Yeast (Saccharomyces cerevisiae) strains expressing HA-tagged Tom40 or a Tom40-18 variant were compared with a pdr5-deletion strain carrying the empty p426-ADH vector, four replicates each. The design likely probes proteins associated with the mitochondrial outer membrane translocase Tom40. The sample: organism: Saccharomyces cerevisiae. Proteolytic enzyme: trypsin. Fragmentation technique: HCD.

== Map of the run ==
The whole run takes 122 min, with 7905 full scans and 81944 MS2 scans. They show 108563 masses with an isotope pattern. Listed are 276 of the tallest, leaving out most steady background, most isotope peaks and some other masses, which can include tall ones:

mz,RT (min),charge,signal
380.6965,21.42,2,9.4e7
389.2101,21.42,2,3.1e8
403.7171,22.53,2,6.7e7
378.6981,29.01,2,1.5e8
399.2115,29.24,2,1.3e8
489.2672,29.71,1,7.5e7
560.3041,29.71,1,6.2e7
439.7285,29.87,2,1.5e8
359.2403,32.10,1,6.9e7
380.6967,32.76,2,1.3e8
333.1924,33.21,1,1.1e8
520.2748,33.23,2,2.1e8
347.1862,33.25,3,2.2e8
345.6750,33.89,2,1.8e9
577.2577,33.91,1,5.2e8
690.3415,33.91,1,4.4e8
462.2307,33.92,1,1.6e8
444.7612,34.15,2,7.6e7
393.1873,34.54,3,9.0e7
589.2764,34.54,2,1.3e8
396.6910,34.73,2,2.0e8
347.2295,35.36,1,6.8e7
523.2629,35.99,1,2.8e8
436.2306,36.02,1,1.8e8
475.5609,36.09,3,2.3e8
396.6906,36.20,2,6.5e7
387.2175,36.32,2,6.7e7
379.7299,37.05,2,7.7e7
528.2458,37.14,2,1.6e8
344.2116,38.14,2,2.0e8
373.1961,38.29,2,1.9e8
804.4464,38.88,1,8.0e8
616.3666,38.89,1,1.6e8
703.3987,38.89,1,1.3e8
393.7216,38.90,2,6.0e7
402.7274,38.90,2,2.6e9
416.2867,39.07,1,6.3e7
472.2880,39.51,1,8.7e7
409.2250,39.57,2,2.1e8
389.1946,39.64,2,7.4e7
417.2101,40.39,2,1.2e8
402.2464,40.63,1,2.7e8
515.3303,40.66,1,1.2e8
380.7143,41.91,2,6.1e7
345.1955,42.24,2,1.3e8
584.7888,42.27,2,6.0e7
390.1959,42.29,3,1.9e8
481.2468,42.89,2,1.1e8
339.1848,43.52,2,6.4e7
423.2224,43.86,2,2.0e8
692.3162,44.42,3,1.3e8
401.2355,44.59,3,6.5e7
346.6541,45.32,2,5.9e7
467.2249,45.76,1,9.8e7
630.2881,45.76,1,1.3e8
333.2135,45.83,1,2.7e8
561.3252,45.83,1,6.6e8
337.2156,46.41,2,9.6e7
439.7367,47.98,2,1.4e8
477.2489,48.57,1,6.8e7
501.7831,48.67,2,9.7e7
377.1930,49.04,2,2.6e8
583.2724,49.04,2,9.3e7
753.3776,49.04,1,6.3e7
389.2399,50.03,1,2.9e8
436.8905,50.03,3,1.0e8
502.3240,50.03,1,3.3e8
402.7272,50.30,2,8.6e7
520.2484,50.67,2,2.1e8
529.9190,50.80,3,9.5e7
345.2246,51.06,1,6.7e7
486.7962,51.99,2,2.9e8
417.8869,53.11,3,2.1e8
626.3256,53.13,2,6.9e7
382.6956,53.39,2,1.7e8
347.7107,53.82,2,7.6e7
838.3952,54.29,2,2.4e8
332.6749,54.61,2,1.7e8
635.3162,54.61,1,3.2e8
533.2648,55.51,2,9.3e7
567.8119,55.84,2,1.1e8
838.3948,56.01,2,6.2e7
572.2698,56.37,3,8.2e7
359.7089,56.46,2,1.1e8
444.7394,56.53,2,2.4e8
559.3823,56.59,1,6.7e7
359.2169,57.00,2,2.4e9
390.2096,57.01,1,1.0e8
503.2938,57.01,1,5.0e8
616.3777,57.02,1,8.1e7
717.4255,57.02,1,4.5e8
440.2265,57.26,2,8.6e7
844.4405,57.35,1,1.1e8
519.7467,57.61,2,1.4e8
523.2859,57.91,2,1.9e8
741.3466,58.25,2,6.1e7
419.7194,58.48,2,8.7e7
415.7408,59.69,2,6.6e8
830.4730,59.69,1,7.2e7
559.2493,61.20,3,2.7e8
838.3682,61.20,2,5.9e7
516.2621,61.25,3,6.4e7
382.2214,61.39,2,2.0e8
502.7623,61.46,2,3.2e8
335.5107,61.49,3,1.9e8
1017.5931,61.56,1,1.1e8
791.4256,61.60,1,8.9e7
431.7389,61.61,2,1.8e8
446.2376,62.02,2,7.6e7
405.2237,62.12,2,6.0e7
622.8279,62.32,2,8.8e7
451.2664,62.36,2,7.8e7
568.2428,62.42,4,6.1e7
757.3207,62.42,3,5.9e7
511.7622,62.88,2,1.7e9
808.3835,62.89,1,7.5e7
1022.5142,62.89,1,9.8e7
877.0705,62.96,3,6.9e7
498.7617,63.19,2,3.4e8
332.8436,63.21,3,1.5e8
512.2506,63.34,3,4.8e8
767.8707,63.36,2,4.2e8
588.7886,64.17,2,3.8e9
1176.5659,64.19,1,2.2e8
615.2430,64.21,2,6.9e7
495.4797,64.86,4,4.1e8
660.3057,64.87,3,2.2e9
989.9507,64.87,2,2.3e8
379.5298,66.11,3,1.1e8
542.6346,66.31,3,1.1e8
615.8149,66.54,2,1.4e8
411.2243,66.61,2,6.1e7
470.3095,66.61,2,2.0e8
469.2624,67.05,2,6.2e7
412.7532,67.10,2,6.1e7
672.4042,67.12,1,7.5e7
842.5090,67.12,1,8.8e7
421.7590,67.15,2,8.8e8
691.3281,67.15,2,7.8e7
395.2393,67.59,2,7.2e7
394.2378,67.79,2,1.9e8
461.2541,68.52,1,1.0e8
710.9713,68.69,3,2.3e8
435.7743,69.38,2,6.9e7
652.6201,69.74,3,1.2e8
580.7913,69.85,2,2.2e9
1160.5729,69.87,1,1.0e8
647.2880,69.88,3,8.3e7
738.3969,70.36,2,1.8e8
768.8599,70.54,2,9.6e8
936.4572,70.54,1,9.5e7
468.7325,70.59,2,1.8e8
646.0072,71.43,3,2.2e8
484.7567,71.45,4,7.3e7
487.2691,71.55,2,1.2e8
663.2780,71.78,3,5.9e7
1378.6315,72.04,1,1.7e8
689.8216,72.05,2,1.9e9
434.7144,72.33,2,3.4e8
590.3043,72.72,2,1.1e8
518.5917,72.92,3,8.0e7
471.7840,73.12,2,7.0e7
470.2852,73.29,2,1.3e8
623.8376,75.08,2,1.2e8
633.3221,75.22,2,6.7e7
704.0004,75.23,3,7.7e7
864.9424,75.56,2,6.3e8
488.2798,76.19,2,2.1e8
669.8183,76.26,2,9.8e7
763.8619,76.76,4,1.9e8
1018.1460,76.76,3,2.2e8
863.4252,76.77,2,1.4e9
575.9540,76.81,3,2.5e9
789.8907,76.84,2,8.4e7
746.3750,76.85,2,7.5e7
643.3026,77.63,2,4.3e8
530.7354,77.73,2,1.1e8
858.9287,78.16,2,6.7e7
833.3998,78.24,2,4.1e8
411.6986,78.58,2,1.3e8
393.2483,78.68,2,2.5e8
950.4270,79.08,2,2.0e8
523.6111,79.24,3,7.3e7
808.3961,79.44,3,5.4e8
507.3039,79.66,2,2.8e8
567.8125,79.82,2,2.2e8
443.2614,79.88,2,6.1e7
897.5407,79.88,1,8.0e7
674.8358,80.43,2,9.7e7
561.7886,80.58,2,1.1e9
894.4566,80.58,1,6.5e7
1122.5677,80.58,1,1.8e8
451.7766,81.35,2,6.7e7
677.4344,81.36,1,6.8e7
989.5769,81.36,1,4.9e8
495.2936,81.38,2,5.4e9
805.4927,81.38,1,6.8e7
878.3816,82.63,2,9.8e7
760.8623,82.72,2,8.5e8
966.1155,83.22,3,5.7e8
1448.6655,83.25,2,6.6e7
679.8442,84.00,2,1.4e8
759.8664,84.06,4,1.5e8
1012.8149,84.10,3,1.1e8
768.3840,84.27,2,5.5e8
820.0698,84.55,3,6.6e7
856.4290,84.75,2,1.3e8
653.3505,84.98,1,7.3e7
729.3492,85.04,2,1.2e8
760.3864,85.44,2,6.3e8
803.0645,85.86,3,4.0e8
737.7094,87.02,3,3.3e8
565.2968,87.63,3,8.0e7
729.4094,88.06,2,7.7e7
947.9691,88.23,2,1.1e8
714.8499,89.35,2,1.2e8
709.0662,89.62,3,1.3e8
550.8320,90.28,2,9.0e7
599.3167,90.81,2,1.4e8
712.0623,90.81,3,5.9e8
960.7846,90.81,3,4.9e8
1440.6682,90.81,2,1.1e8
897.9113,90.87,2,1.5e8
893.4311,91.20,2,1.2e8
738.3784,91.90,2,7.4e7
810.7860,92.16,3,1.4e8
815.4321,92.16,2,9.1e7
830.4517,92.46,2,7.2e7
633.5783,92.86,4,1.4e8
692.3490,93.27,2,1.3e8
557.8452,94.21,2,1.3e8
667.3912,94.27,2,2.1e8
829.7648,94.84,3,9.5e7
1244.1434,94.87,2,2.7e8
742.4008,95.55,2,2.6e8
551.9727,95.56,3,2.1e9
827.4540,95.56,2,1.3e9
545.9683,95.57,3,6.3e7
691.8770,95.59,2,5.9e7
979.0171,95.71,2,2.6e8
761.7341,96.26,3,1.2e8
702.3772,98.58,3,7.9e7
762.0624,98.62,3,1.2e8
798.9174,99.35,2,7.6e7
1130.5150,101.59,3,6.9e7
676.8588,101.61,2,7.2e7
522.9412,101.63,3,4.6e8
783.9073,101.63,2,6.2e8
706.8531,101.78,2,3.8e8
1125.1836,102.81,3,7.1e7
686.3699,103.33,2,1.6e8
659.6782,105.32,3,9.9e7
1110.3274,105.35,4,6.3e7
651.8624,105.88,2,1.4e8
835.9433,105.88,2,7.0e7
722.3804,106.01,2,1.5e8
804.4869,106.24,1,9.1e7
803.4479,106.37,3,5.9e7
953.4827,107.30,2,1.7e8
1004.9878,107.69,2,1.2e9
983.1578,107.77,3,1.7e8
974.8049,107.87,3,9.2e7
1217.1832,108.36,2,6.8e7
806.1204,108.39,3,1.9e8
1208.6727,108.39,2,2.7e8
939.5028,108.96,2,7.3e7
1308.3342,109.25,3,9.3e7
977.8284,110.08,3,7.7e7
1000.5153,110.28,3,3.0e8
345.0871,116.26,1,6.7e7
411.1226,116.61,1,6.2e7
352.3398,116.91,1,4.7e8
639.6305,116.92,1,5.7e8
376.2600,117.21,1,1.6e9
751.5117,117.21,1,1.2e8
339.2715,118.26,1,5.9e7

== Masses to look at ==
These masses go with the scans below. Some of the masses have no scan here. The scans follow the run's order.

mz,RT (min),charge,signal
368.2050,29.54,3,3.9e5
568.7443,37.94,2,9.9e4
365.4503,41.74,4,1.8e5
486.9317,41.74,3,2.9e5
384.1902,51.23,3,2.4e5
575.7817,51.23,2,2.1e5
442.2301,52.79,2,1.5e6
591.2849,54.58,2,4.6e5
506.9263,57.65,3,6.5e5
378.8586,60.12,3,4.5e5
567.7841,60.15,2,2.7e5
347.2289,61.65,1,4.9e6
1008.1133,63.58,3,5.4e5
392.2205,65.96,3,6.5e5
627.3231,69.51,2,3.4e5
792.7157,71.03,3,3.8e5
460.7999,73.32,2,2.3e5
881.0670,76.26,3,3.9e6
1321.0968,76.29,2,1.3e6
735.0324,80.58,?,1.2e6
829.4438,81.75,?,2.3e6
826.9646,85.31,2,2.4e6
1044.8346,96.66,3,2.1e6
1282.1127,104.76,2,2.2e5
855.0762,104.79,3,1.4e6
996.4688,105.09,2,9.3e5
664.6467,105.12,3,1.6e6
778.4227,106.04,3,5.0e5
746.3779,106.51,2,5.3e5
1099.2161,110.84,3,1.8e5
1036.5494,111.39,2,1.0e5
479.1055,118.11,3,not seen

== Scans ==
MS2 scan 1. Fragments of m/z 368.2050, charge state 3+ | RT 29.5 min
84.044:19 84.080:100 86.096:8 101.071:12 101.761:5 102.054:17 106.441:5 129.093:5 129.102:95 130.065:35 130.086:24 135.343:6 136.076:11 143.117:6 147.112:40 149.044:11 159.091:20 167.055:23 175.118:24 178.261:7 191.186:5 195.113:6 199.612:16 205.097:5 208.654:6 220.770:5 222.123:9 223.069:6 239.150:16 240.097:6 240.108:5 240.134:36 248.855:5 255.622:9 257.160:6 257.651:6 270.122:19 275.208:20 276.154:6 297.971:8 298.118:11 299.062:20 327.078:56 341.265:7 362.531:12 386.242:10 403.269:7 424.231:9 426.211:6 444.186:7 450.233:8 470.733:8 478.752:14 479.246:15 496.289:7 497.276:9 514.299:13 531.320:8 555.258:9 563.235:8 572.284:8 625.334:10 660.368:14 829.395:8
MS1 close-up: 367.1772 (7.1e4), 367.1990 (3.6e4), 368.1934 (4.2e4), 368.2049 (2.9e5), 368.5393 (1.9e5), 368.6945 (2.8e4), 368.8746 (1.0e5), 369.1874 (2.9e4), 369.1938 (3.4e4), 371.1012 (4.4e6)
Peptide: KQWEQQKK (confident, 99%)
Fragment matches:
84.044 19 imm E-H2O
84.080 100 imm K-NH3
86.096 8 none
101.071 12 imm Q
101.761 5 none
102.054 17 imm E
106.441 5 none
129.093 5 none
129.102 95 y1-H2O
130.065 35 none
130.086 24 y1-NH3
135.343 6 none
136.076 11 none
143.117 6 none
147.112 40 y1
149.044 11 none
159.091 20 imm W
167.055 23 none
175.118 24 none
178.261 7 none
191.186 5 none
195.113 6 none
199.612 16 none
205.097 5 none
208.654 6 none
220.770 5 none
222.123 9 b3²⁺
223.069 6 none
239.150 16 b2-H2O
240.097 6 none
240.108 5 none
240.134 36 b2-NH3
248.855 5 none
255.622 9 none
257.160 6 b2
257.651 6 y4-NH3²⁺
270.122 19 none
275.208 20 y2
276.154 6 none
297.971 8 none
298.118 11 none
299.062 20 none
327.078 56 none
341.265 7 none
362.531 12 p-NH3³⁺
386.242 10 y3-NH3
403.269 7 y3
424.231 9 none
426.211 6 b3-NH3
444.186 7 QWE internal
450.233 8 none
470.733 8 none
478.752 14 b7²⁺
479.246 15 y7-NH3²⁺
496.289 7 none
497.276 9 none
514.299 13 y4-NH3
531.320 8 y4
555.258 9 b4-NH3
563.235 8 none
572.284 8 b4
625.334 10 none
660.368 14 y5
829.395 8 none

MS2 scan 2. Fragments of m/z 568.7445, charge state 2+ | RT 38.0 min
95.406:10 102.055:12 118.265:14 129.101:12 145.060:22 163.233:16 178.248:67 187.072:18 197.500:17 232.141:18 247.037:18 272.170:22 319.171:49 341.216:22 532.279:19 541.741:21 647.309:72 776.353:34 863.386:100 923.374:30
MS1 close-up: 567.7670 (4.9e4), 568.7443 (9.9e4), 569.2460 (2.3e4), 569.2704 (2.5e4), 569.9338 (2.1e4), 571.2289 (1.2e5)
Peptide: SGESEDNVSGR (confident, 99%)
Fragment matches:
95.406 10 none
102.055 12 imm E
118.265 14 none
129.101 12 none
145.060 22 b2
163.233 16 none
178.248 67 none
187.072 18 GE internal
197.500 17 none
232.141 18 y2
247.037 18 none
272.170 22 none
319.171 49 y3
341.216 22 none
532.279 19 y5
541.741 21 none
647.309 72 y6
776.353 34 y7
863.386 100 y8
923.374 30 none

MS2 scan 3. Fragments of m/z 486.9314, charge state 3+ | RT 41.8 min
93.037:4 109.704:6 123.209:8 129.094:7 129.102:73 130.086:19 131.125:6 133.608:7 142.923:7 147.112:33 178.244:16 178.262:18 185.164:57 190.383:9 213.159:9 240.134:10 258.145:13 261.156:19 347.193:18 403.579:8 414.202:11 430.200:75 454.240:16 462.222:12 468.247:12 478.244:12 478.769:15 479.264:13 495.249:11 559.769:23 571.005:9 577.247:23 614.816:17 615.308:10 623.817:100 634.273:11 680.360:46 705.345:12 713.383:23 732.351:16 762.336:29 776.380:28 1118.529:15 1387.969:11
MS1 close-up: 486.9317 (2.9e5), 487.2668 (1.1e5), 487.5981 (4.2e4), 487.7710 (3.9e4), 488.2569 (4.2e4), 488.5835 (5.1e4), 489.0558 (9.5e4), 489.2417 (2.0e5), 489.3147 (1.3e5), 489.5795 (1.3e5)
Peptide: VLKENVAKDDAEK (confident, 99%)
Fragment matches:
93.037 4 none
109.704 6 none
123.209 8 none
129.094 7 none
129.102 73 y1-H2O
130.086 19 y1-NH3
131.125 6 none
133.608 7 none
142.923 7 none
147.112 33 y1
178.244 16 none
178.262 18 none
185.164 57 a2
190.383 9 none
213.159 9 b2
240.134 10 none
258.145 13 y2-H2O
261.156 19 none
347.193 18 y3
403.579 8 none
414.202 11 ENVA internal
430.200 75 none
454.240 16 none
462.222 12 y4
468.247 12 none
478.244 12 none
478.769 15 none
479.264 13 none
495.249 11 y9²⁺
559.769 23 y10²⁺
571.005 9 none
577.247 23 y5
614.816 17 y11-H2O²⁺
615.308 10 y11-NH3²⁺
623.817 100 y11²⁺
634.273 11 none
680.360 46 y12²⁺
705.345 12 y6
713.383 23 none
732.351 16 none
762.336 29 none
776.380 28 y7
1118.529 15 y10
1387.969 11 none

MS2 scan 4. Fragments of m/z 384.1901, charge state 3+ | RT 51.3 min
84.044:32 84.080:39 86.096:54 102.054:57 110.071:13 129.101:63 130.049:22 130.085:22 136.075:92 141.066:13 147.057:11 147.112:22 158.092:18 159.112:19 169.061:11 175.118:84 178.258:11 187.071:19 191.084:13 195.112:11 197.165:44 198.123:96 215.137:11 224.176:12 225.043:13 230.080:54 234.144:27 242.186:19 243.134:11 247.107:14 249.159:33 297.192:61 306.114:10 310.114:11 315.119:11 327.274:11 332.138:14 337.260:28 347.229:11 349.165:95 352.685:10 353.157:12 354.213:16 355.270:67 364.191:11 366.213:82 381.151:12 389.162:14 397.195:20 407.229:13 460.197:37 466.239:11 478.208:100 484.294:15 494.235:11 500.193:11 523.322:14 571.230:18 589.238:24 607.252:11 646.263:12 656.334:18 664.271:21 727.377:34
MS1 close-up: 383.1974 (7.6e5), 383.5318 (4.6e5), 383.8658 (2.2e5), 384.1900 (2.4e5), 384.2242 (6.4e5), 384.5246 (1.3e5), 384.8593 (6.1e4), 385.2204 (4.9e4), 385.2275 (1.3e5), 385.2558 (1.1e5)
Peptide: LYM[Oxidation]AGDHISK (confident, 99%)
Fragment matches:
84.044 32 none
84.080 39 imm K-NH3
86.096 54 imm L/I
102.054 57 none
110.071 13 imm H
129.101 63 y1-H2O
130.049 22 none
130.085 22 y1-NH3
136.075 92 imm Y
141.066 13 none
147.057 11 none
147.112 22 y1
158.092 18 none
159.112 19 none
169.061 11 none
175.118 84 none
178.258 11 none
187.071 19 none
191.084 13 none
195.112 11 none
197.165 44 none
198.123 96 none
215.137 11 none
224.176 12 none
225.043 13 none
230.080 54 none
234.144 27 y2
242.186 19 none
243.134 11 none
247.107 14 none
249.159 33 a2
297.192 61 none
306.114 10 none
310.114 11 none
315.119 11 none
327.274 11 none
332.138 14 none
337.260 28 none
347.229 11 y3
349.165 95 none
352.685 10 none
353.157 12 none
354.213 16 none
355.270 67 none
364.191 11 y7²⁺
366.213 82 none
381.151 12 none
389.162 14 none
397.195 20 none
407.229 13 none
460.197 37 none
466.239 11 none
478.208 100 none
484.294 15 y4
494.235 11 none
500.193 11 none
523.322 14 none
571.230 18 none
589.238 24 none
607.252 11 none
646.263 12 none
656.334 18 y6
664.271 21 none
727.377 34 y7

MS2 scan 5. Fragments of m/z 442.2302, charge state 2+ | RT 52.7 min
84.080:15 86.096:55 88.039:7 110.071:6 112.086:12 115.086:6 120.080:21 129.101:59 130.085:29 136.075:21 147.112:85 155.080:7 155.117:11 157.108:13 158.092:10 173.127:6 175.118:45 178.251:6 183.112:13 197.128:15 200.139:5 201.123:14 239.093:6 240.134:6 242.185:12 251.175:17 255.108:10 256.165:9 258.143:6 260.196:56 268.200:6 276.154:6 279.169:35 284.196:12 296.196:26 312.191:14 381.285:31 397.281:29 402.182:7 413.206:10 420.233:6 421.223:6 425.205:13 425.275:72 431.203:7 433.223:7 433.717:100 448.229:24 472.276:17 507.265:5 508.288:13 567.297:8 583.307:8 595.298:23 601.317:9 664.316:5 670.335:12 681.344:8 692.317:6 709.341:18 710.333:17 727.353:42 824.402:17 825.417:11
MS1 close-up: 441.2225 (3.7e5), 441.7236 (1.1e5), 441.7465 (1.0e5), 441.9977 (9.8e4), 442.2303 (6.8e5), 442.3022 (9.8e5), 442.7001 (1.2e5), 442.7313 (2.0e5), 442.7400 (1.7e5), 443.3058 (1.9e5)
Peptide: RGYAFNR (confident, 99%)
Fragment matches:
84.080 15 none
86.096 55 none
88.039 7 none
110.071 6 none
112.086 12 imm R-NH3
115.086 6 none
120.080 21 imm F
129.101 59 none
130.085 29 none
136.075 21 imm Y
147.112 85 none
155.080 7 none
155.117 11 none
157.108 13 y1-H2O
158.092 10 y1-NH3
173.127 6 none
175.118 45 y1
178.251 6 none
183.112 13 none
197.128 15 none
200.139 5 none
201.123 14 none
239.093 6 none
240.134 6 none
242.185 12 none
251.175 17 none
255.108 10 none
256.165 9 none
258.143 6 none
260.196 56 none
268.200 6 none
276.154 6 none
279.169 35 none
284.196 12 none
296.196 26 none
312.191 14 none
381.285 31 none
397.281 29 none
402.182 7 none
413.206 10 none
420.233 6 a4
421.223 6 none
425.205 13 none
425.275 72 none
431.203 7 b4-NH3
433.223 7 p-H2O²⁺
433.717 100 p-NH3²⁺
448.229 24 b4
472.276 17 none
507.265 5 y4
508.288 13 none
567.297 8 none
583.307 8 none
595.298 23 b5
601.317 9 none
664.316 5 none
670.335 12 y5
681.344 8 a6
692.317 6 b6-NH3
709.341 18 b6
710.333 17 y6-NH3
727.353 42 y6
824.402 17 none
825.417 11 none

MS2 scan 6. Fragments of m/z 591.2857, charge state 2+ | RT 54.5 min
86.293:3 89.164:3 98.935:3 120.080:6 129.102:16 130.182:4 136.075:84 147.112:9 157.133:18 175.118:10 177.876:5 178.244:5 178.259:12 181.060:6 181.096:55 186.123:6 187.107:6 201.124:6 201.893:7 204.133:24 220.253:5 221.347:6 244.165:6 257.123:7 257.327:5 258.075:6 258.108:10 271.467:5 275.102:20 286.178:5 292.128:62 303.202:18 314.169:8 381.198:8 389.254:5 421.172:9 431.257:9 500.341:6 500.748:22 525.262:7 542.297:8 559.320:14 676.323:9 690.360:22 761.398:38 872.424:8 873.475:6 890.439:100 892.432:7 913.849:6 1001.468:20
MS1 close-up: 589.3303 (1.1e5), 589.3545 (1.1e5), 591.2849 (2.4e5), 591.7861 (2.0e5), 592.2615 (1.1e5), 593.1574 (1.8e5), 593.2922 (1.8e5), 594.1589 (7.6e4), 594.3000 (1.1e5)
Peptide: YQEAMQQVGK (confident, 99%)
Fragment matches:
86.293 3 none
89.164 3 none
98.935 3 none
120.080 6 none
129.102 16 y1-H2O
130.182 4 none
136.075 84 imm Y
147.112 9 y1
157.133 18 none
175.118 10 none
177.876 5 none
178.244 5 none
178.259 12 none
181.060 6 none
181.096 55 none
186.123 6 y2-H2O
187.107 6 y2-NH3
201.124 6 none
201.893 7 none
204.133 24 y2
220.253 5 none
221.347 6 none
244.165 6 none
257.123 7 QQ internal
257.327 5 none
258.075 6 none
258.108 10 QE internal
271.467 5 none
275.102 20 b2-NH3
286.178 5 y3-NH3
292.128 62 b2
303.202 18 y3
314.169 8 none
381.198 8 y7²⁺
389.254 5 none
421.172 9 b3
431.257 9 y4
500.341 6 none
500.748 22 y9-H2O²⁺
525.262 7 none
542.297 8 y5-NH3
559.320 14 y5
676.323 9 none
690.360 22 y6
761.398 38 y7
872.424 8 y8-H2O
873.475 6 none
890.439 100 y8
892.432 7 none
913.849 6 none
1001.468 20 y9-NH3

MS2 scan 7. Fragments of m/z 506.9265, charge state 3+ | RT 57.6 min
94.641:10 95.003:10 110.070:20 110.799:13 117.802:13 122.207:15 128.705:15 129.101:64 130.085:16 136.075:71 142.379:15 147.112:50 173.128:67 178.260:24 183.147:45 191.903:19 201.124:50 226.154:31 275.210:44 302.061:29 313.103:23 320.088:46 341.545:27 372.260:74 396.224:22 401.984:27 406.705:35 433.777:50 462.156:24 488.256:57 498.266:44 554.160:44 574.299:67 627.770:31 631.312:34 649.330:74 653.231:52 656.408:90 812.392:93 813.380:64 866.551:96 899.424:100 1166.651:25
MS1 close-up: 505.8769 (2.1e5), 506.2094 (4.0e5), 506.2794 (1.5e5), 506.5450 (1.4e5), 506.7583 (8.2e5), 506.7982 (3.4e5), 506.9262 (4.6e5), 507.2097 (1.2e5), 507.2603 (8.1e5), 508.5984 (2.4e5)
Peptide: SM[Oxidation]DGM[Oxidation]VPIANVPKK (fairly confident, 90%)
Fragment matches:
94.641 10 none
95.003 10 none
110.070 20 none
110.799 13 none
117.802 13 none
122.207 15 none
128.705 15 none
129.101 64 y1-H2O
130.085 16 y1-NH3
136.075 71 none
142.379 15 none
147.112 50 y1
173.128 67 none
178.260 24 none
183.147 45 none
191.903 19 none
201.124 50 none
226.154 31 none
275.210 44 y2
302.061 29 none
313.103 23 none
320.088 46 none
341.545 27 none
372.260 74 y3
396.224 22 PIAN internal
401.984 27 none
406.705 35 none
433.777 50 y8²⁺
462.156 24 none
488.256 57 none
498.266 44 none
554.160 44 b5
574.299 67 none
627.770 31 none
631.312 34 none
649.330 74 none
653.231 52 b6
656.408 90 y6
812.392 93 none
813.380 64 none
866.551 96 y8
899.424 100 none
1166.651 25 none

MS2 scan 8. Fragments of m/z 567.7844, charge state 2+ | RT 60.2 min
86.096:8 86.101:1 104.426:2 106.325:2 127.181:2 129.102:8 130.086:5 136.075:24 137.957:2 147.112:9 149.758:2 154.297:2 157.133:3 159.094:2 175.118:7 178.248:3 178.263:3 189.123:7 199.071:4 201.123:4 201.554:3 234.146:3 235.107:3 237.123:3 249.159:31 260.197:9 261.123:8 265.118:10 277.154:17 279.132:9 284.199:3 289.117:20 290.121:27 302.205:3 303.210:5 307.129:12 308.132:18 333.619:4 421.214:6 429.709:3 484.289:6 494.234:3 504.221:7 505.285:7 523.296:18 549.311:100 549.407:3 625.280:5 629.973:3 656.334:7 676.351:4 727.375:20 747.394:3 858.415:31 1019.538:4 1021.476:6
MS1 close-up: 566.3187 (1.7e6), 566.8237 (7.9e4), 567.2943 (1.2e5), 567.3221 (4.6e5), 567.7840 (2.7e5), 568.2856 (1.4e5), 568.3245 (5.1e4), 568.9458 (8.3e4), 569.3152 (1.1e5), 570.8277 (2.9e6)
Against scan 4, the neutral mass is about 15.99 Da lighter. Shared peaks include that scan's y1, y2, y4, y6 and y7.
Peptide: LYMAGDHISK (confident, 99%)
Fragment matches:
86.096 8 imm L/I
86.101 1 none
104.426 2 none
106.325 2 none
127.181 2 none
129.102 8 y1-H2O
130.086 5 y1-NH3
136.075 24 imm Y
137.957 2 none
147.112 9 y1
149.758 2 none
154.297 2 none
157.133 3 none
159.094 2 none
175.118 7 none
178.248 3 none
178.263 3 none
189.123 7 none
199.071 4 none
201.123 4 none
201.554 3 none
234.146 3 y2
235.107 3 none
237.123 3 none
249.159 31 a2
260.197 9 none
261.123 8 none
265.118 10 none
277.154 17 b2
279.132 9 none
284.199 3 none
289.117 20 none
290.121 27 none
302.205 3 none
303.210 5 none
307.129 12 none
308.132 18 none
333.619 4 none
421.214 6 none
429.709 3 y8²⁺
484.289 6 y4
494.234 3 none
504.221 7 none
505.285 7 none
523.296 18 none
549.311 100 none
549.407 3 none
625.280 5 none
629.973 3 none
656.334 7 y6
676.351 4 none
727.375 20 y7
747.394 3 none
858.415 31 y8
1019.538 4 none
1021.476 6 y9

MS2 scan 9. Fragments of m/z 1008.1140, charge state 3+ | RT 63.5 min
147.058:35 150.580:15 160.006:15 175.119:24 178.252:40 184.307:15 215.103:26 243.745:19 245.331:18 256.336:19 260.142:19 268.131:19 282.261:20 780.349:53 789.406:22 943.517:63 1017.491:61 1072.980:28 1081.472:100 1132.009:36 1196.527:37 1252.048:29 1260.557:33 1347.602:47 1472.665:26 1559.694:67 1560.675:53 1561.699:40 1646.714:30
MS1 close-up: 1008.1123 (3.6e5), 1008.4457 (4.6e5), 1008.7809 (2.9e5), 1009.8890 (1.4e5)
Peptide: VDLC[+71.0371]QETPSTETSPDSNEGGDEEQKVR at M+1 (fairly confident, 90%)
Fragment matches:
147.058 35 none
150.580 15 none
160.006 15 none
175.119 24 y1
178.252 40 none
184.307 15 none
215.103 26 b2
243.745 19 none
245.331 18 none
256.336 19 none
260.142 19 none
268.131 19 none
282.261 20 none
780.349 53 y14²⁺
789.406 22 none
943.517 63 none
1017.491 61 y9
1072.980 28 y20-NH3²⁺
1081.472 100 y20²⁺
1132.009 36 y21²⁺
1196.527 37 y22²⁺
1252.048 29 y23-NH3²⁺
1260.557 33 y11
1347.602 47 y12
1472.665 26 none
1559.694 67 b14
1560.675 53 none
1561.699 40 none
1646.714 30 y15

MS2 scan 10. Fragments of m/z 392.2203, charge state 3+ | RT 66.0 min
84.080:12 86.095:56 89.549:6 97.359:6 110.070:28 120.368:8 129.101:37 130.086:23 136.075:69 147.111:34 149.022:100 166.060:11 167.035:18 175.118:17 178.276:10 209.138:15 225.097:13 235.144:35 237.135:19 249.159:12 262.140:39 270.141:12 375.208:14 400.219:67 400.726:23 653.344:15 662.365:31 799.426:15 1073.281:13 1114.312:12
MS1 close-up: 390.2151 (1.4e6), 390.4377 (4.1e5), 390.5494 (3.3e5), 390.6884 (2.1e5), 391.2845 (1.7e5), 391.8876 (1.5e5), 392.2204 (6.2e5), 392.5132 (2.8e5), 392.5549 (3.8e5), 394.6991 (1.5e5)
Peptide: LYVHSSIIDK (confident, 99%)
Fragment matches:
84.080 12 imm K-NH3
86.095 56 imm L/I
89.549 6 none
97.359 6 none
110.070 28 imm H
120.368 8 none
129.101 37 y1-H2O
130.086 23 y1-NH3
136.075 69 imm Y
147.111 34 y1
149.022 100 none
166.060 11 none
167.035 18 none
175.118 17 none
178.276 10 none
209.138 15 VH-CO internal
225.097 13 HS internal
235.144 35 none
237.135 19 VH internal
249.159 12 a2
262.140 39 y2
270.141 12 none
375.208 14 none
400.219 67 y7²⁺
400.726 23 b7²⁺
653.344 15 none
662.365 31 y6
799.426 15 y7
1073.281 13 none
1114.312 12 none

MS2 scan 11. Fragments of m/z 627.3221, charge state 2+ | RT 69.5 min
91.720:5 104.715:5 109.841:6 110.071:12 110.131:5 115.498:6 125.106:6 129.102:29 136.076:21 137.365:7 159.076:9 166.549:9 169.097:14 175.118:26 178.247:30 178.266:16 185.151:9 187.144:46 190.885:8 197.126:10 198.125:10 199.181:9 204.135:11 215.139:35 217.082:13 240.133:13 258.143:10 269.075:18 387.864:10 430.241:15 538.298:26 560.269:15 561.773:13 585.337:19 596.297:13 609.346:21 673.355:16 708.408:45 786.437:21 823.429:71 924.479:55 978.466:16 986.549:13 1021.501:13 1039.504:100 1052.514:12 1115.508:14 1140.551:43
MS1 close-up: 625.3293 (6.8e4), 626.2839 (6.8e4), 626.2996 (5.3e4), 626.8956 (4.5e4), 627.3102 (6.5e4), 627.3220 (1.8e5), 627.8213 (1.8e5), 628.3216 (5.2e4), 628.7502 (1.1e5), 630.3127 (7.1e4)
Peptide: ITDTN[Deamidated]GITYVR (confident, 99%)
Fragment matches:
91.720 5 none
104.715 5 none
109.841 6 none
110.071 12 none
110.131 5 none
115.498 6 none
125.106 6 none
129.102 29 none
136.076 21 imm Y
137.365 7 none
159.076 9 none
166.549 9 none
169.097 14 none
175.118 26 y1
178.247 30 none
178.266 16 none
185.151 9 none
187.144 46 a2
190.885 8 none
197.126 10 b2-H2O
198.125 10 none
199.181 9 none
204.135 11 none
215.139 35 b2
217.082 13 TD internal
240.133 13 none
258.143 10 none
269.075 18 none
387.864 10 none
430.241 15 none
538.298 26 y4
560.269 15 none
561.773 13 y10-H2O²⁺
585.337 19 none
596.297 13 none
609.346 21 none
673.355 16 none
708.408 45 y6
786.437 21 none
823.429 71 y7
924.479 55 y8
978.466 16 none
986.549 13 none
1021.501 13 y9-H2O
1039.504 100 y9
1052.514 12 none
1115.508 14 none
1140.551 43 y10

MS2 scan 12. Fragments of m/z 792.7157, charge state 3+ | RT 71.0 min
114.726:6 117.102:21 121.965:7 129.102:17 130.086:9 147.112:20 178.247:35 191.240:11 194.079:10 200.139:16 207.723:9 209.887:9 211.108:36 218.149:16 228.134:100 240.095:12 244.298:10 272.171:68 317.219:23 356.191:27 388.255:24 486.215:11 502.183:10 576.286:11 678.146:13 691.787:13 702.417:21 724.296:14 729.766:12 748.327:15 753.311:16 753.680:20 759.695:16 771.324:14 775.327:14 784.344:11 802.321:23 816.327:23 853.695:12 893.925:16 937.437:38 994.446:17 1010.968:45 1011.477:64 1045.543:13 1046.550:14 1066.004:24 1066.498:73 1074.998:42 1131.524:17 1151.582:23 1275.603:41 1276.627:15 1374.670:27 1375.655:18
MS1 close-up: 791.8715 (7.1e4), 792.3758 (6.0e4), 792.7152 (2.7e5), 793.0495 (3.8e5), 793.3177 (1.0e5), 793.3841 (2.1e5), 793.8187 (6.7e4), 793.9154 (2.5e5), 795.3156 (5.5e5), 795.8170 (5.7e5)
Peptide: VQQFSSTSHVDDEDVNSIAVAK (confident, 99%)
Fragment matches:
114.726 6 none
117.102 21 none
121.965 7 none
129.102 17 y1-H2O
130.086 9 y1-NH3
147.112 20 y1
178.247 35 none
191.240 11 none
194.079 10 none
200.139 16 a2
207.723 9 none
209.887 9 none
211.108 36 b2-NH3
218.149 16 y2
228.134 100 b2
240.095 12 none
244.298 10 none
272.171 68 none
317.219 23 y3
356.191 27 b3
388.255 24 y4
486.215 11 none
502.183 10 none
576.286 11 none
678.146 13 none
691.787 13 none
702.417 21 y7
724.296 14 none
729.766 12 none
748.327 15 none
753.311 16 none
753.680 20 none
759.695 16 y21³⁺
771.324 14 none
775.327 14 none
784.344 11 none
802.321 23 none
816.327 23 none
853.695 12 none
893.925 16 y17²⁺
937.437 38 y18²⁺
994.446 17 none
1010.968 45 y19²⁺
1011.477 64 y19²⁺+i
1045.543 13 y10
1046.550 14 y10+i
1066.004 24 y20-H2O²⁺
1066.498 73 y20-NH3²⁺
1074.998 42 y20²⁺
1131.524 17 none
1151.582 23 none
1275.603 41 y12
1276.627 15 none
1374.670 27 y13
1375.655 18 none

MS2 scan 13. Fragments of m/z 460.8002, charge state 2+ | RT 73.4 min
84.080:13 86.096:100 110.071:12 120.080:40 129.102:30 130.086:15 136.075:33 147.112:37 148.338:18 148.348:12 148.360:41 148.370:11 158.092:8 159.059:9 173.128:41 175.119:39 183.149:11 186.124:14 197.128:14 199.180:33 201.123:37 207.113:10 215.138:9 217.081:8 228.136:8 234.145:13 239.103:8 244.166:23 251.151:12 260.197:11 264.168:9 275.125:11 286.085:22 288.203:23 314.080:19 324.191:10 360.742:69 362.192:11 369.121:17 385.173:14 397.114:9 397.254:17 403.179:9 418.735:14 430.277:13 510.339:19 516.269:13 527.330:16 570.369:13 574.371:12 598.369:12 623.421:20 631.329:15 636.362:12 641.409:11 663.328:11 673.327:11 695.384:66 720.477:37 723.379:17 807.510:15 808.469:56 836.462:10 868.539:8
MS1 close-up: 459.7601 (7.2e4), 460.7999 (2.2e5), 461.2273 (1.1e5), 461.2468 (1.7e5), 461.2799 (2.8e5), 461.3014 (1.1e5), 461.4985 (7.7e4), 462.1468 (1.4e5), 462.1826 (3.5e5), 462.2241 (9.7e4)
Peptide: ISPLLHIK (confident, 99%)
Fragment matches:
84.080 13 imm K-NH3
86.096 100 imm L/I
110.071 12 imm H
120.080 40 none
129.102 30 y1-H2O
130.086 15 y1-NH3
136.075 33 none
147.112 37 y1
148.338 18 none
148.348 12 none
148.360 41 none
148.370 11 none
158.092 8 none
159.059 9 none
173.128 41 a2
175.119 39 none
183.149 11 none
186.124 14 none
197.128 14 none
199.180 33 none
201.123 37 b2
207.113 10 none
215.138 9 none
217.081 8 none
228.136 8 none
234.145 13 none
239.103 8 none
244.166 23 none
251.151 12 none
260.197 11 y2
264.168 9 none
275.125 11 none
286.085 22 none
288.203 23 none
314.080 19 none
324.191 10 none
360.742 69 y6²⁺
362.192 11 none
369.121 17 none
385.173 14 none
397.114 9 none
397.254 17 y3
403.179 9 none
418.735 14 none
430.277 13 none
510.339 19 y4
516.269 13 none
527.330 16 none
570.369 13 none
574.371 12 PLLHI internal
598.369 12 none
623.421 20 y5
631.329 15 none
636.362 12 none
641.409 11 none
663.328 11 none
673.327 11 none
695.384 66 none
720.477 37 y6
723.379 17 none
807.510 15 y7
808.469 56 none
836.462 10 none
868.539 8 none

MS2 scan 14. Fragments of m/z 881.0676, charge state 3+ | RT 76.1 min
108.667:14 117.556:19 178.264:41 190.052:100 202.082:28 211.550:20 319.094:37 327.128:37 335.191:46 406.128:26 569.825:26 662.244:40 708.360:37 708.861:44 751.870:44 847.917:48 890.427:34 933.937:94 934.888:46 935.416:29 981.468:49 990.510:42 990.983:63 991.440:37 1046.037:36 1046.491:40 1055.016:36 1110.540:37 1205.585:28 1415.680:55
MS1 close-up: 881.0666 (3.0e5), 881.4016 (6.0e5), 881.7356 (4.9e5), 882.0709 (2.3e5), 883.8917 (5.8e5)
Peptide: [+42.0106]-M[+15.9949]ESQQLSNYSPISHGSAC[+71.0371]ASVTSK (fairly confident, 90%)
Fragment matches:
108.667 14 none
117.556 19 none
178.264 41 none
190.052 100 b1
202.082 28 SN internal
211.550 20 none
319.094 37 b2
327.128 37 none
335.191 46 y3
406.128 26 b3
569.825 26 none
662.244 40 b5
708.360 37 y14²⁺
708.861 44 y14²⁺+i
751.870 44 y15²⁺
847.917 48 none
890.427 34 y17²⁺
933.937 94 y18²⁺
934.888 46 none
935.416 29 none
981.468 49 y10
990.510 42 none
990.983 63 none
991.440 37 none
1046.037 36 none
1046.491 40 none
1055.016 36 none
1110.540 37 none
1205.585 28 none
1415.680 55 y14

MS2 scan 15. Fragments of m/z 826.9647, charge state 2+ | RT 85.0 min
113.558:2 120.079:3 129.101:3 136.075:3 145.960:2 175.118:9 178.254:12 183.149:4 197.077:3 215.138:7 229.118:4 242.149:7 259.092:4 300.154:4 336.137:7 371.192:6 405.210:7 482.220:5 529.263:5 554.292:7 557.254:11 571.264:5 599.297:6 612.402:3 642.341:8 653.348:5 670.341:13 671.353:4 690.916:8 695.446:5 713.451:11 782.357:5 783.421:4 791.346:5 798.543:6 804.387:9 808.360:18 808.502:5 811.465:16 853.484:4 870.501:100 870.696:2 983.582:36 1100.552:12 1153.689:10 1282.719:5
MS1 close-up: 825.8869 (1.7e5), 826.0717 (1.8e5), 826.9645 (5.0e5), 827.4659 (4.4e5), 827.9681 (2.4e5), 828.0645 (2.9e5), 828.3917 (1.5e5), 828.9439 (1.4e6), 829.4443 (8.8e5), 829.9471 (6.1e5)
Peptide: AAVEEGILPGGGTALVKA (fairly confident, 90%)
Fragment matches:
113.558 2 none
120.079 3 none
129.101 3 none
136.075 3 none
145.960 2 none
175.118 9 none
178.254 12 none
183.149 4 none
197.077 3 none
215.138 7 none
229.118 4 VE internal
242.149 7 b3
259.092 4 EE internal
300.154 4 AVE internal
336.137 7 none
371.192 6 b4
405.210 7 none
482.220 5 b5-H2O
529.263 5 a6
554.292 7 none
557.254 11 b6
571.264 5 none
599.297 6 none
612.402 3 none
642.341 8 a7
653.348 5 none
670.341 13 b7
671.353 4 none
690.916 8 none
695.446 5 none
713.451 11 none
782.357 5 none
783.421 4 b8
791.346 5 none
798.543 6 none
804.387 9 none
808.360 18 none
808.502 5 none
811.465 16 none
853.484 4 none
870.501 100 y10
870.696 2 none
983.582 36 y11
1100.552 12 none
1153.689 10 y13
1282.719 5 none

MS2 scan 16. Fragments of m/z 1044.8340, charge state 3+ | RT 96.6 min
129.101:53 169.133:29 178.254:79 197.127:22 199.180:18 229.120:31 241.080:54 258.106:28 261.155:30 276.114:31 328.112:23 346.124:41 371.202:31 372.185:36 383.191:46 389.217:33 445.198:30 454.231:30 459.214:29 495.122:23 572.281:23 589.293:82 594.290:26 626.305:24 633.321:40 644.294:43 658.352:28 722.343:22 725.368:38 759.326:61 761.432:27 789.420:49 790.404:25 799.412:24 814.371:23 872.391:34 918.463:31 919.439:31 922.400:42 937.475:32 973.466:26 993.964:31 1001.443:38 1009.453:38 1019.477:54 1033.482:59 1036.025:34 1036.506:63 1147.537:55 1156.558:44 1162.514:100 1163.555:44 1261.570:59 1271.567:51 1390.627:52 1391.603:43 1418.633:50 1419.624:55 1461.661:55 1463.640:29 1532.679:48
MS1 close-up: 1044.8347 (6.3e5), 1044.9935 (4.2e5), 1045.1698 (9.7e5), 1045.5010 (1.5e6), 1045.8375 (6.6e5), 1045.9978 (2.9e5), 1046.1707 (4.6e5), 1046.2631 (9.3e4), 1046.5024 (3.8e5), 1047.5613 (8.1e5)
Peptide: [Acetyl]-SEQKEDLFKPVGEAAAEVEDESIAEQNK (confident, 98%)
Fragment matches:
129.101 53 y1-H2O
169.133 29 PV-CO internal
178.254 79 none
197.127 22 PV internal
199.180 18 none
229.120 31 DL internal
241.080 54 b2-H2O
258.106 28 EQ internal
261.155 30 y2
276.114 31 none
328.112 23 none
346.124 41 none
371.202 31 y3-H2O
372.185 36 y3-NH3
383.191 46 PVGE internal
389.217 33 y3
445.198 30 none
454.231 30 PVGEA internal
459.214 29 none
495.122 23 none
572.281 23 none
589.293 82 y5
594.290 26 none
626.305 24 none
633.321 40 none
644.294 43 b5
658.352 28 none
722.343 22 y13-H2O²⁺
725.368 38 none
759.326 61 b6
761.432 27 none
789.420 49 y7
790.404 25 none
799.412 24 none
814.371 23 none
872.391 34 b7
918.463 31 y8
919.439 31 none
922.400 42 none
937.475 32 none
973.466 26 none
993.964 31 none
1001.443 38 b8-H2O
1009.453 38 none
1019.477 54 b8
1033.482 59 y9
1036.025 34 none
1036.506 63 none
1147.537 55 none
1156.558 44 none
1162.514 100 y10
1163.555 44 b21-H2O²⁺
1261.570 59 y11
1271.567 51 none
1390.627 52 y12
1391.603 43 none
1418.633 50 none
1419.624 55 none
1461.661 55 y13
1463.640 29 none
1532.679 48 y14

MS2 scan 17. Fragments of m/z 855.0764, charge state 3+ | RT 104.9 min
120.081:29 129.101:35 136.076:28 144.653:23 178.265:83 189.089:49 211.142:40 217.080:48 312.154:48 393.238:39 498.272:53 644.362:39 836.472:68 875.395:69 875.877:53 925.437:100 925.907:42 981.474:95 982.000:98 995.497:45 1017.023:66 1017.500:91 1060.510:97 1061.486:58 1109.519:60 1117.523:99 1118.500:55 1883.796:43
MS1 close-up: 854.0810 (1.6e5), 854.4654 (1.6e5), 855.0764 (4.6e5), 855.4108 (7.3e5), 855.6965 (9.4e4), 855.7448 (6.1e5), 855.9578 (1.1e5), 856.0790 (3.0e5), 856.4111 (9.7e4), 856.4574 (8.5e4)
Peptide: DTLNSAIVYDRDFQYTYFGFK (fairly confident, 90%)
Fragment matches:
120.081 29 imm F
129.101 35 y1-H2O
136.076 28 imm Y
144.653 23 none
178.265 83 none
189.089 49 a2
211.142 40 none
217.080 48 b2
312.154 48 b3-H2O
393.238 39 none
498.272 53 y4
644.362 39 none
836.472 68 none
875.395 69 y13²⁺
875.877 53 none
925.437 100 y7
925.907 42 none
981.474 95 y15²⁺
982.000 98 none
995.497 45 none
1017.023 66 none
1017.500 91 none
1060.510 97 y17²⁺
1061.486 58 none
1109.519 60 none
1117.523 99 y18²⁺
1118.500 55 none
1883.796 43 none

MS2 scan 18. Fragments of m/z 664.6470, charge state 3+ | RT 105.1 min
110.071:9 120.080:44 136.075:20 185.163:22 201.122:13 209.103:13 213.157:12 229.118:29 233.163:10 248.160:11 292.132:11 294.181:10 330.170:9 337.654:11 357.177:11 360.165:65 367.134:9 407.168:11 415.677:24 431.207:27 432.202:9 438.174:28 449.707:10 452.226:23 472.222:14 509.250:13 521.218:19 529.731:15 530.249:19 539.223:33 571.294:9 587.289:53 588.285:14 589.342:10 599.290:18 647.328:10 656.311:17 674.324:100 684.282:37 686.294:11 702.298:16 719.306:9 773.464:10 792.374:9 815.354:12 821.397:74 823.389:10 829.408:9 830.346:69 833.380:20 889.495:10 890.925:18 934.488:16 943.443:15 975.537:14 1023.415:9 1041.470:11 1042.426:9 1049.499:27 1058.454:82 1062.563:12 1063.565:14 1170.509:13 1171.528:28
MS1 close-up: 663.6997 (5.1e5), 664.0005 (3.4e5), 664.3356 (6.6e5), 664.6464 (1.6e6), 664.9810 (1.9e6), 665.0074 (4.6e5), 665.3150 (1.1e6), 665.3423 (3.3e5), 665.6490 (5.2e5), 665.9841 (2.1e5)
Peptide: DNHATYQLDLFSGVAHGF (confident, 99%)
Fragment matches:
110.071 9 imm H
120.080 44 imm F
136.075 20 imm Y
185.163 22 none
201.122 13 LD-CO internal
209.103 13 HA internal
213.157 12 none
229.118 29 LD internal
233.163 10 none
248.160 11 none
292.132 11 YQ internal
294.181 10 none
330.170 9 none
337.654 11 none
357.177 11 QLD internal
360.165 65 y3
367.134 9 b3
407.168 11 b7-NH3²⁺
415.677 24 b7²⁺
431.207 27 y4
432.202 9 none
438.174 28 b4
449.707 10 none
452.226 23 none
472.222 14 b8²⁺
509.250 13 none
521.218 19 b5-H2O
529.731 15 b9²⁺
530.249 19 none
539.223 33 b5
571.294 9 none
587.289 53 y6
588.285 14 none
589.342 10 none
599.290 18 none
647.328 10 none
656.311 17 y7-H2O
674.324 100 y7
684.282 37 b6-H2O
686.294 11 none
702.298 16 b6
719.306 9 none
773.464 10 none
792.374 9 none
815.354 12 none
821.397 74 y8
823.389 10 none
829.408 9 none
830.346 69 b7
833.380 20 none
889.495 10 none
890.925 18 none
934.488 16 y9
943.443 15 b8
975.537 14 none
1023.415 9 none
1041.470 11 none
1042.426 9 none
1049.499 27 y10
1058.454 82 b9
1062.563 12 none
1063.565 14 none
1170.509 13 none
1171.528 28 b10

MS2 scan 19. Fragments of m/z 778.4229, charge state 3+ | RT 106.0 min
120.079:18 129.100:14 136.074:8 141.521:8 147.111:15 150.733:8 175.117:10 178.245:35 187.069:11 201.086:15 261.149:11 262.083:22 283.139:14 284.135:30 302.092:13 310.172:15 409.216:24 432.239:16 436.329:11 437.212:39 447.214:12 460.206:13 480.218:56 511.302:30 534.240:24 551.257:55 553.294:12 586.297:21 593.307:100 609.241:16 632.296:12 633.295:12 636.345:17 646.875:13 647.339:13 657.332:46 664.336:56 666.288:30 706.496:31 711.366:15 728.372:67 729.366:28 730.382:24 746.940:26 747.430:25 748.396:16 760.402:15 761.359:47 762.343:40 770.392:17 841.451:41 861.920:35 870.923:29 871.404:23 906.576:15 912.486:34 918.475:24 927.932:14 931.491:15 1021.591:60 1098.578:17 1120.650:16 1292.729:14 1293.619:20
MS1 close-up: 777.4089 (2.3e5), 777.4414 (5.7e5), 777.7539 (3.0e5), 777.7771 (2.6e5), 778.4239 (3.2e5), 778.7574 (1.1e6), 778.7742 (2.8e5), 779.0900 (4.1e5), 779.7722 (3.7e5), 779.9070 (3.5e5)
Peptide: unidentified

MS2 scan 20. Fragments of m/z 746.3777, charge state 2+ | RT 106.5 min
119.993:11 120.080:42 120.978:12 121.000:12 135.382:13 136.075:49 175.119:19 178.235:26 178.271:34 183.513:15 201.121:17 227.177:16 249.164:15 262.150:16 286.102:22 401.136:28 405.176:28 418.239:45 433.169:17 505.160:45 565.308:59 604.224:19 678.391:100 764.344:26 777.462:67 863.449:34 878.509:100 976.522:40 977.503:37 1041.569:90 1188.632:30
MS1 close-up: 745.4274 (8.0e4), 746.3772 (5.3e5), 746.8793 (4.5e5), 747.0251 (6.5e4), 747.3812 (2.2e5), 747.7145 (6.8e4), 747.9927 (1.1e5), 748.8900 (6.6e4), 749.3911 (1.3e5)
Peptide: ESSFYTVLFGVSR (confident, 99%)
Fragment matches:
119.993 11 none
120.080 42 imm F
120.978 12 none
121.000 12 none
135.382 13 none
136.075 49 imm Y
175.119 19 y1
178.235 26 none
178.271 34 none
183.513 15 none
201.121 17 TV internal
227.177 16 none
249.164 15 none
262.150 16 y2
286.102 22 b3-H2O
401.136 28 none
405.176 28 none
418.239 45 y4
433.169 17 b4-H2O
505.160 45 none
565.308 59 y5
604.224 19 none
678.391 100 y6
764.344 26 none
777.462 67 y7
863.449 34 none
878.509 100 y8
976.522 40 none
977.503 37 none
1041.569 90 y9
1188.632 30 y10

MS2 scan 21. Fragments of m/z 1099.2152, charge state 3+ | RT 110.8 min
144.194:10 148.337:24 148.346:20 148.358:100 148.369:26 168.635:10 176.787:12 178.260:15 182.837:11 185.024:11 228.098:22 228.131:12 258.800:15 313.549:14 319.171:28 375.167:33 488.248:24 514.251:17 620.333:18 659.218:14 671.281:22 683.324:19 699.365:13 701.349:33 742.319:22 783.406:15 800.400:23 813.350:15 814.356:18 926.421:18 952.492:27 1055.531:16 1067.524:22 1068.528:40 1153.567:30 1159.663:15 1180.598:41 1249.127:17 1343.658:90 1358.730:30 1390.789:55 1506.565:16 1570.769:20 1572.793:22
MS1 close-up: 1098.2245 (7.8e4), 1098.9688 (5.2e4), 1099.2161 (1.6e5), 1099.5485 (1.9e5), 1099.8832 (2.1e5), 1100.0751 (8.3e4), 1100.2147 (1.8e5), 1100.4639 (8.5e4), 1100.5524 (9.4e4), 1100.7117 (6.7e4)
Peptide: TLESGNVVPGGGC[+71.0371]VEAALNIYLDNFATTVGSR (fairly confident, 90%)
Fragment matches:
144.194 10 none
148.337 24 none
148.346 20 none
148.358 100 none
148.369 26 none
168.635 10 none
176.787 12 none
178.260 15 none
182.837 11 none
185.024 11 none
228.098 22 none
228.131 12 none
258.800 15 none
313.549 14 none
319.171 28 y3
375.167 33 none
488.248 24 none
514.251 17 none
620.333 18 y6
659.218 14 none
671.281 22 none
683.324 19 b7-H2O
699.365 13 none
701.349 33 b7
742.319 22 none
783.406 15 none
800.400 23 b8
813.350 15 none
814.356 18 none
926.421 18 none
952.492 27 y9
1055.531 16 none
1067.524 22 y10
1068.528 40 b12
1153.567 30 none
1159.663 15 none
1180.598 41 y11
1249.127 17 none
1343.658 90 y12
1358.730 30 none
1390.789 55 none
1506.565 16 none
1570.769 20 y14
1572.793 22 none

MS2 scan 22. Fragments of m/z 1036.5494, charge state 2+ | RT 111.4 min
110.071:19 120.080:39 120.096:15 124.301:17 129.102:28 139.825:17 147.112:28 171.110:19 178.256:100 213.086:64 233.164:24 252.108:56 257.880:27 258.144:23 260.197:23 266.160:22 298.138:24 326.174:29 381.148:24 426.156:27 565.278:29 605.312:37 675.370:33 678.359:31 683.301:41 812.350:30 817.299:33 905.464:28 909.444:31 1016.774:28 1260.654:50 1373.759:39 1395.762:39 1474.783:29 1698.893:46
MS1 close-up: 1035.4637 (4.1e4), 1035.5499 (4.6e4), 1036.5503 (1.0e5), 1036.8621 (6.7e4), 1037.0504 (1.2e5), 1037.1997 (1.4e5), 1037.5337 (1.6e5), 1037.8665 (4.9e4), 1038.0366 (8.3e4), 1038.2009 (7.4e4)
Peptide: HNELALTFTEVIVEDLTK (fairly confident, 90%)
Fragment matches:
110.071 19 imm H
120.080 39 imm F
120.096 15 none
124.301 17 none
129.102 28 y1-H2O
139.825 17 none
147.112 28 y1
171.110 19 none
178.256 100 none
213.086 64 none
233.164 24 none
252.108 56 b2
257.880 27 none
258.144 23 none
260.197 23 none
266.160 22 none
298.138 24 none
326.174 29 none
381.148 24 b3
426.156 27 none
565.278 29 b5
605.312 37 y5
675.370 33 none
678.359 31 b6
683.301 41 none
812.350 30 none
817.299 33 none
905.464 28 none
909.444 31 b8-NH3
1016.774 28 none
1260.654 50 none
1373.759 39 none
1395.762 39 none
1474.783 29 none
1698.893 46 none

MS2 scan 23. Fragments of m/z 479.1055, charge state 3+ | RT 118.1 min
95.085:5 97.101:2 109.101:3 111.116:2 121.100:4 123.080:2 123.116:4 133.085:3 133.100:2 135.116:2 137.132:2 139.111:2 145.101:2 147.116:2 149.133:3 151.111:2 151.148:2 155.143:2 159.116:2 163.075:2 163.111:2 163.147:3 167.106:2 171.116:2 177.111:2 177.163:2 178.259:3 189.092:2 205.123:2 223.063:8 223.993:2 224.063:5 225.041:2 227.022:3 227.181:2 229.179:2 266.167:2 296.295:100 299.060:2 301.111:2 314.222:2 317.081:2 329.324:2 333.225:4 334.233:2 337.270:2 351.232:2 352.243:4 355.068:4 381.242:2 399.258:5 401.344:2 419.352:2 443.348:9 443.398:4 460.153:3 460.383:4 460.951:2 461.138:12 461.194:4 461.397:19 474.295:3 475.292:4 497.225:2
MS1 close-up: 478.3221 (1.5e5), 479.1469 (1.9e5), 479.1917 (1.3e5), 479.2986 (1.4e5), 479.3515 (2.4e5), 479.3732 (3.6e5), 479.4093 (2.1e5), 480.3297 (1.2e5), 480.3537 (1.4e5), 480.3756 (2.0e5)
Peptide: no reliable match

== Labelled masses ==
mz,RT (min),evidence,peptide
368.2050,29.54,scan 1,KQWEQQKK
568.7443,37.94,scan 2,SGESEDNVSGR
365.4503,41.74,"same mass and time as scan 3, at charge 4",VLKENVAKDDAEK
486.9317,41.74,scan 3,VLKENVAKDDAEK
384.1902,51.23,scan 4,LYM[Oxidation]AGDHISK
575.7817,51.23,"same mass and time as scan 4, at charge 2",LYM[Oxidation]AGDHISK
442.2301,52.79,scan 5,RGYAFNR
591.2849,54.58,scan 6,YQEAMQQVGK
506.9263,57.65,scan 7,SM[Oxidation]DGM[Oxidation]VPIANVPKK
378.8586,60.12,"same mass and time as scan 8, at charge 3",LYMAGDHISK
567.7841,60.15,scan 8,LYMAGDHISK
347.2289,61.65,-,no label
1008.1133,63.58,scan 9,VDLC[+71.0371]QETPSTETSPDSNEGGDEEQKVR at M+1
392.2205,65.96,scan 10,LYVHSSIIDK
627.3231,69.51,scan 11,ITDTN[Deamidated]GITYVR
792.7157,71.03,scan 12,VQQFSSTSHVDDEDVNSIAVAK
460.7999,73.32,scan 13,ISPLLHIK
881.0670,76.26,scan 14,[+42.0106]-M[+15.9949]ESQQLSNYSPISHGSAC[+71.0371]ASVTSK
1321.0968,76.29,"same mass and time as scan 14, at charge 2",[+42.0106]-M[+15.9949]ESQQLSNYSPISHGSAC[+71.0371]ASVTSK
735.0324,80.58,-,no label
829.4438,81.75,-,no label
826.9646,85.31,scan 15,AAVEEGILPGGGTALVKA
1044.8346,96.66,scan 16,[Acetyl]-SEQKEDLFKPVGEAAAEVEDESIAEQNK
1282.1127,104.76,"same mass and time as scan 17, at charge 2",DTLNSAIVYDRDFQYTYFGFK
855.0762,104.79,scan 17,DTLNSAIVYDRDFQYTYFGFK
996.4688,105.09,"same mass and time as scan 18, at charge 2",DNHATYQLDLFSGVAHGF
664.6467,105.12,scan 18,DNHATYQLDLFSGVAHGF
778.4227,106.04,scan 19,no label
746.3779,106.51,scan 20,ESSFYTVLFGVSR
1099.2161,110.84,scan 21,TLESGNVVPGGGC[+71.0371]VEAALNIYLDNFATTVGSR
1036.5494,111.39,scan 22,HNELALTFTEVIVEDLTK
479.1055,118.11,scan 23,no label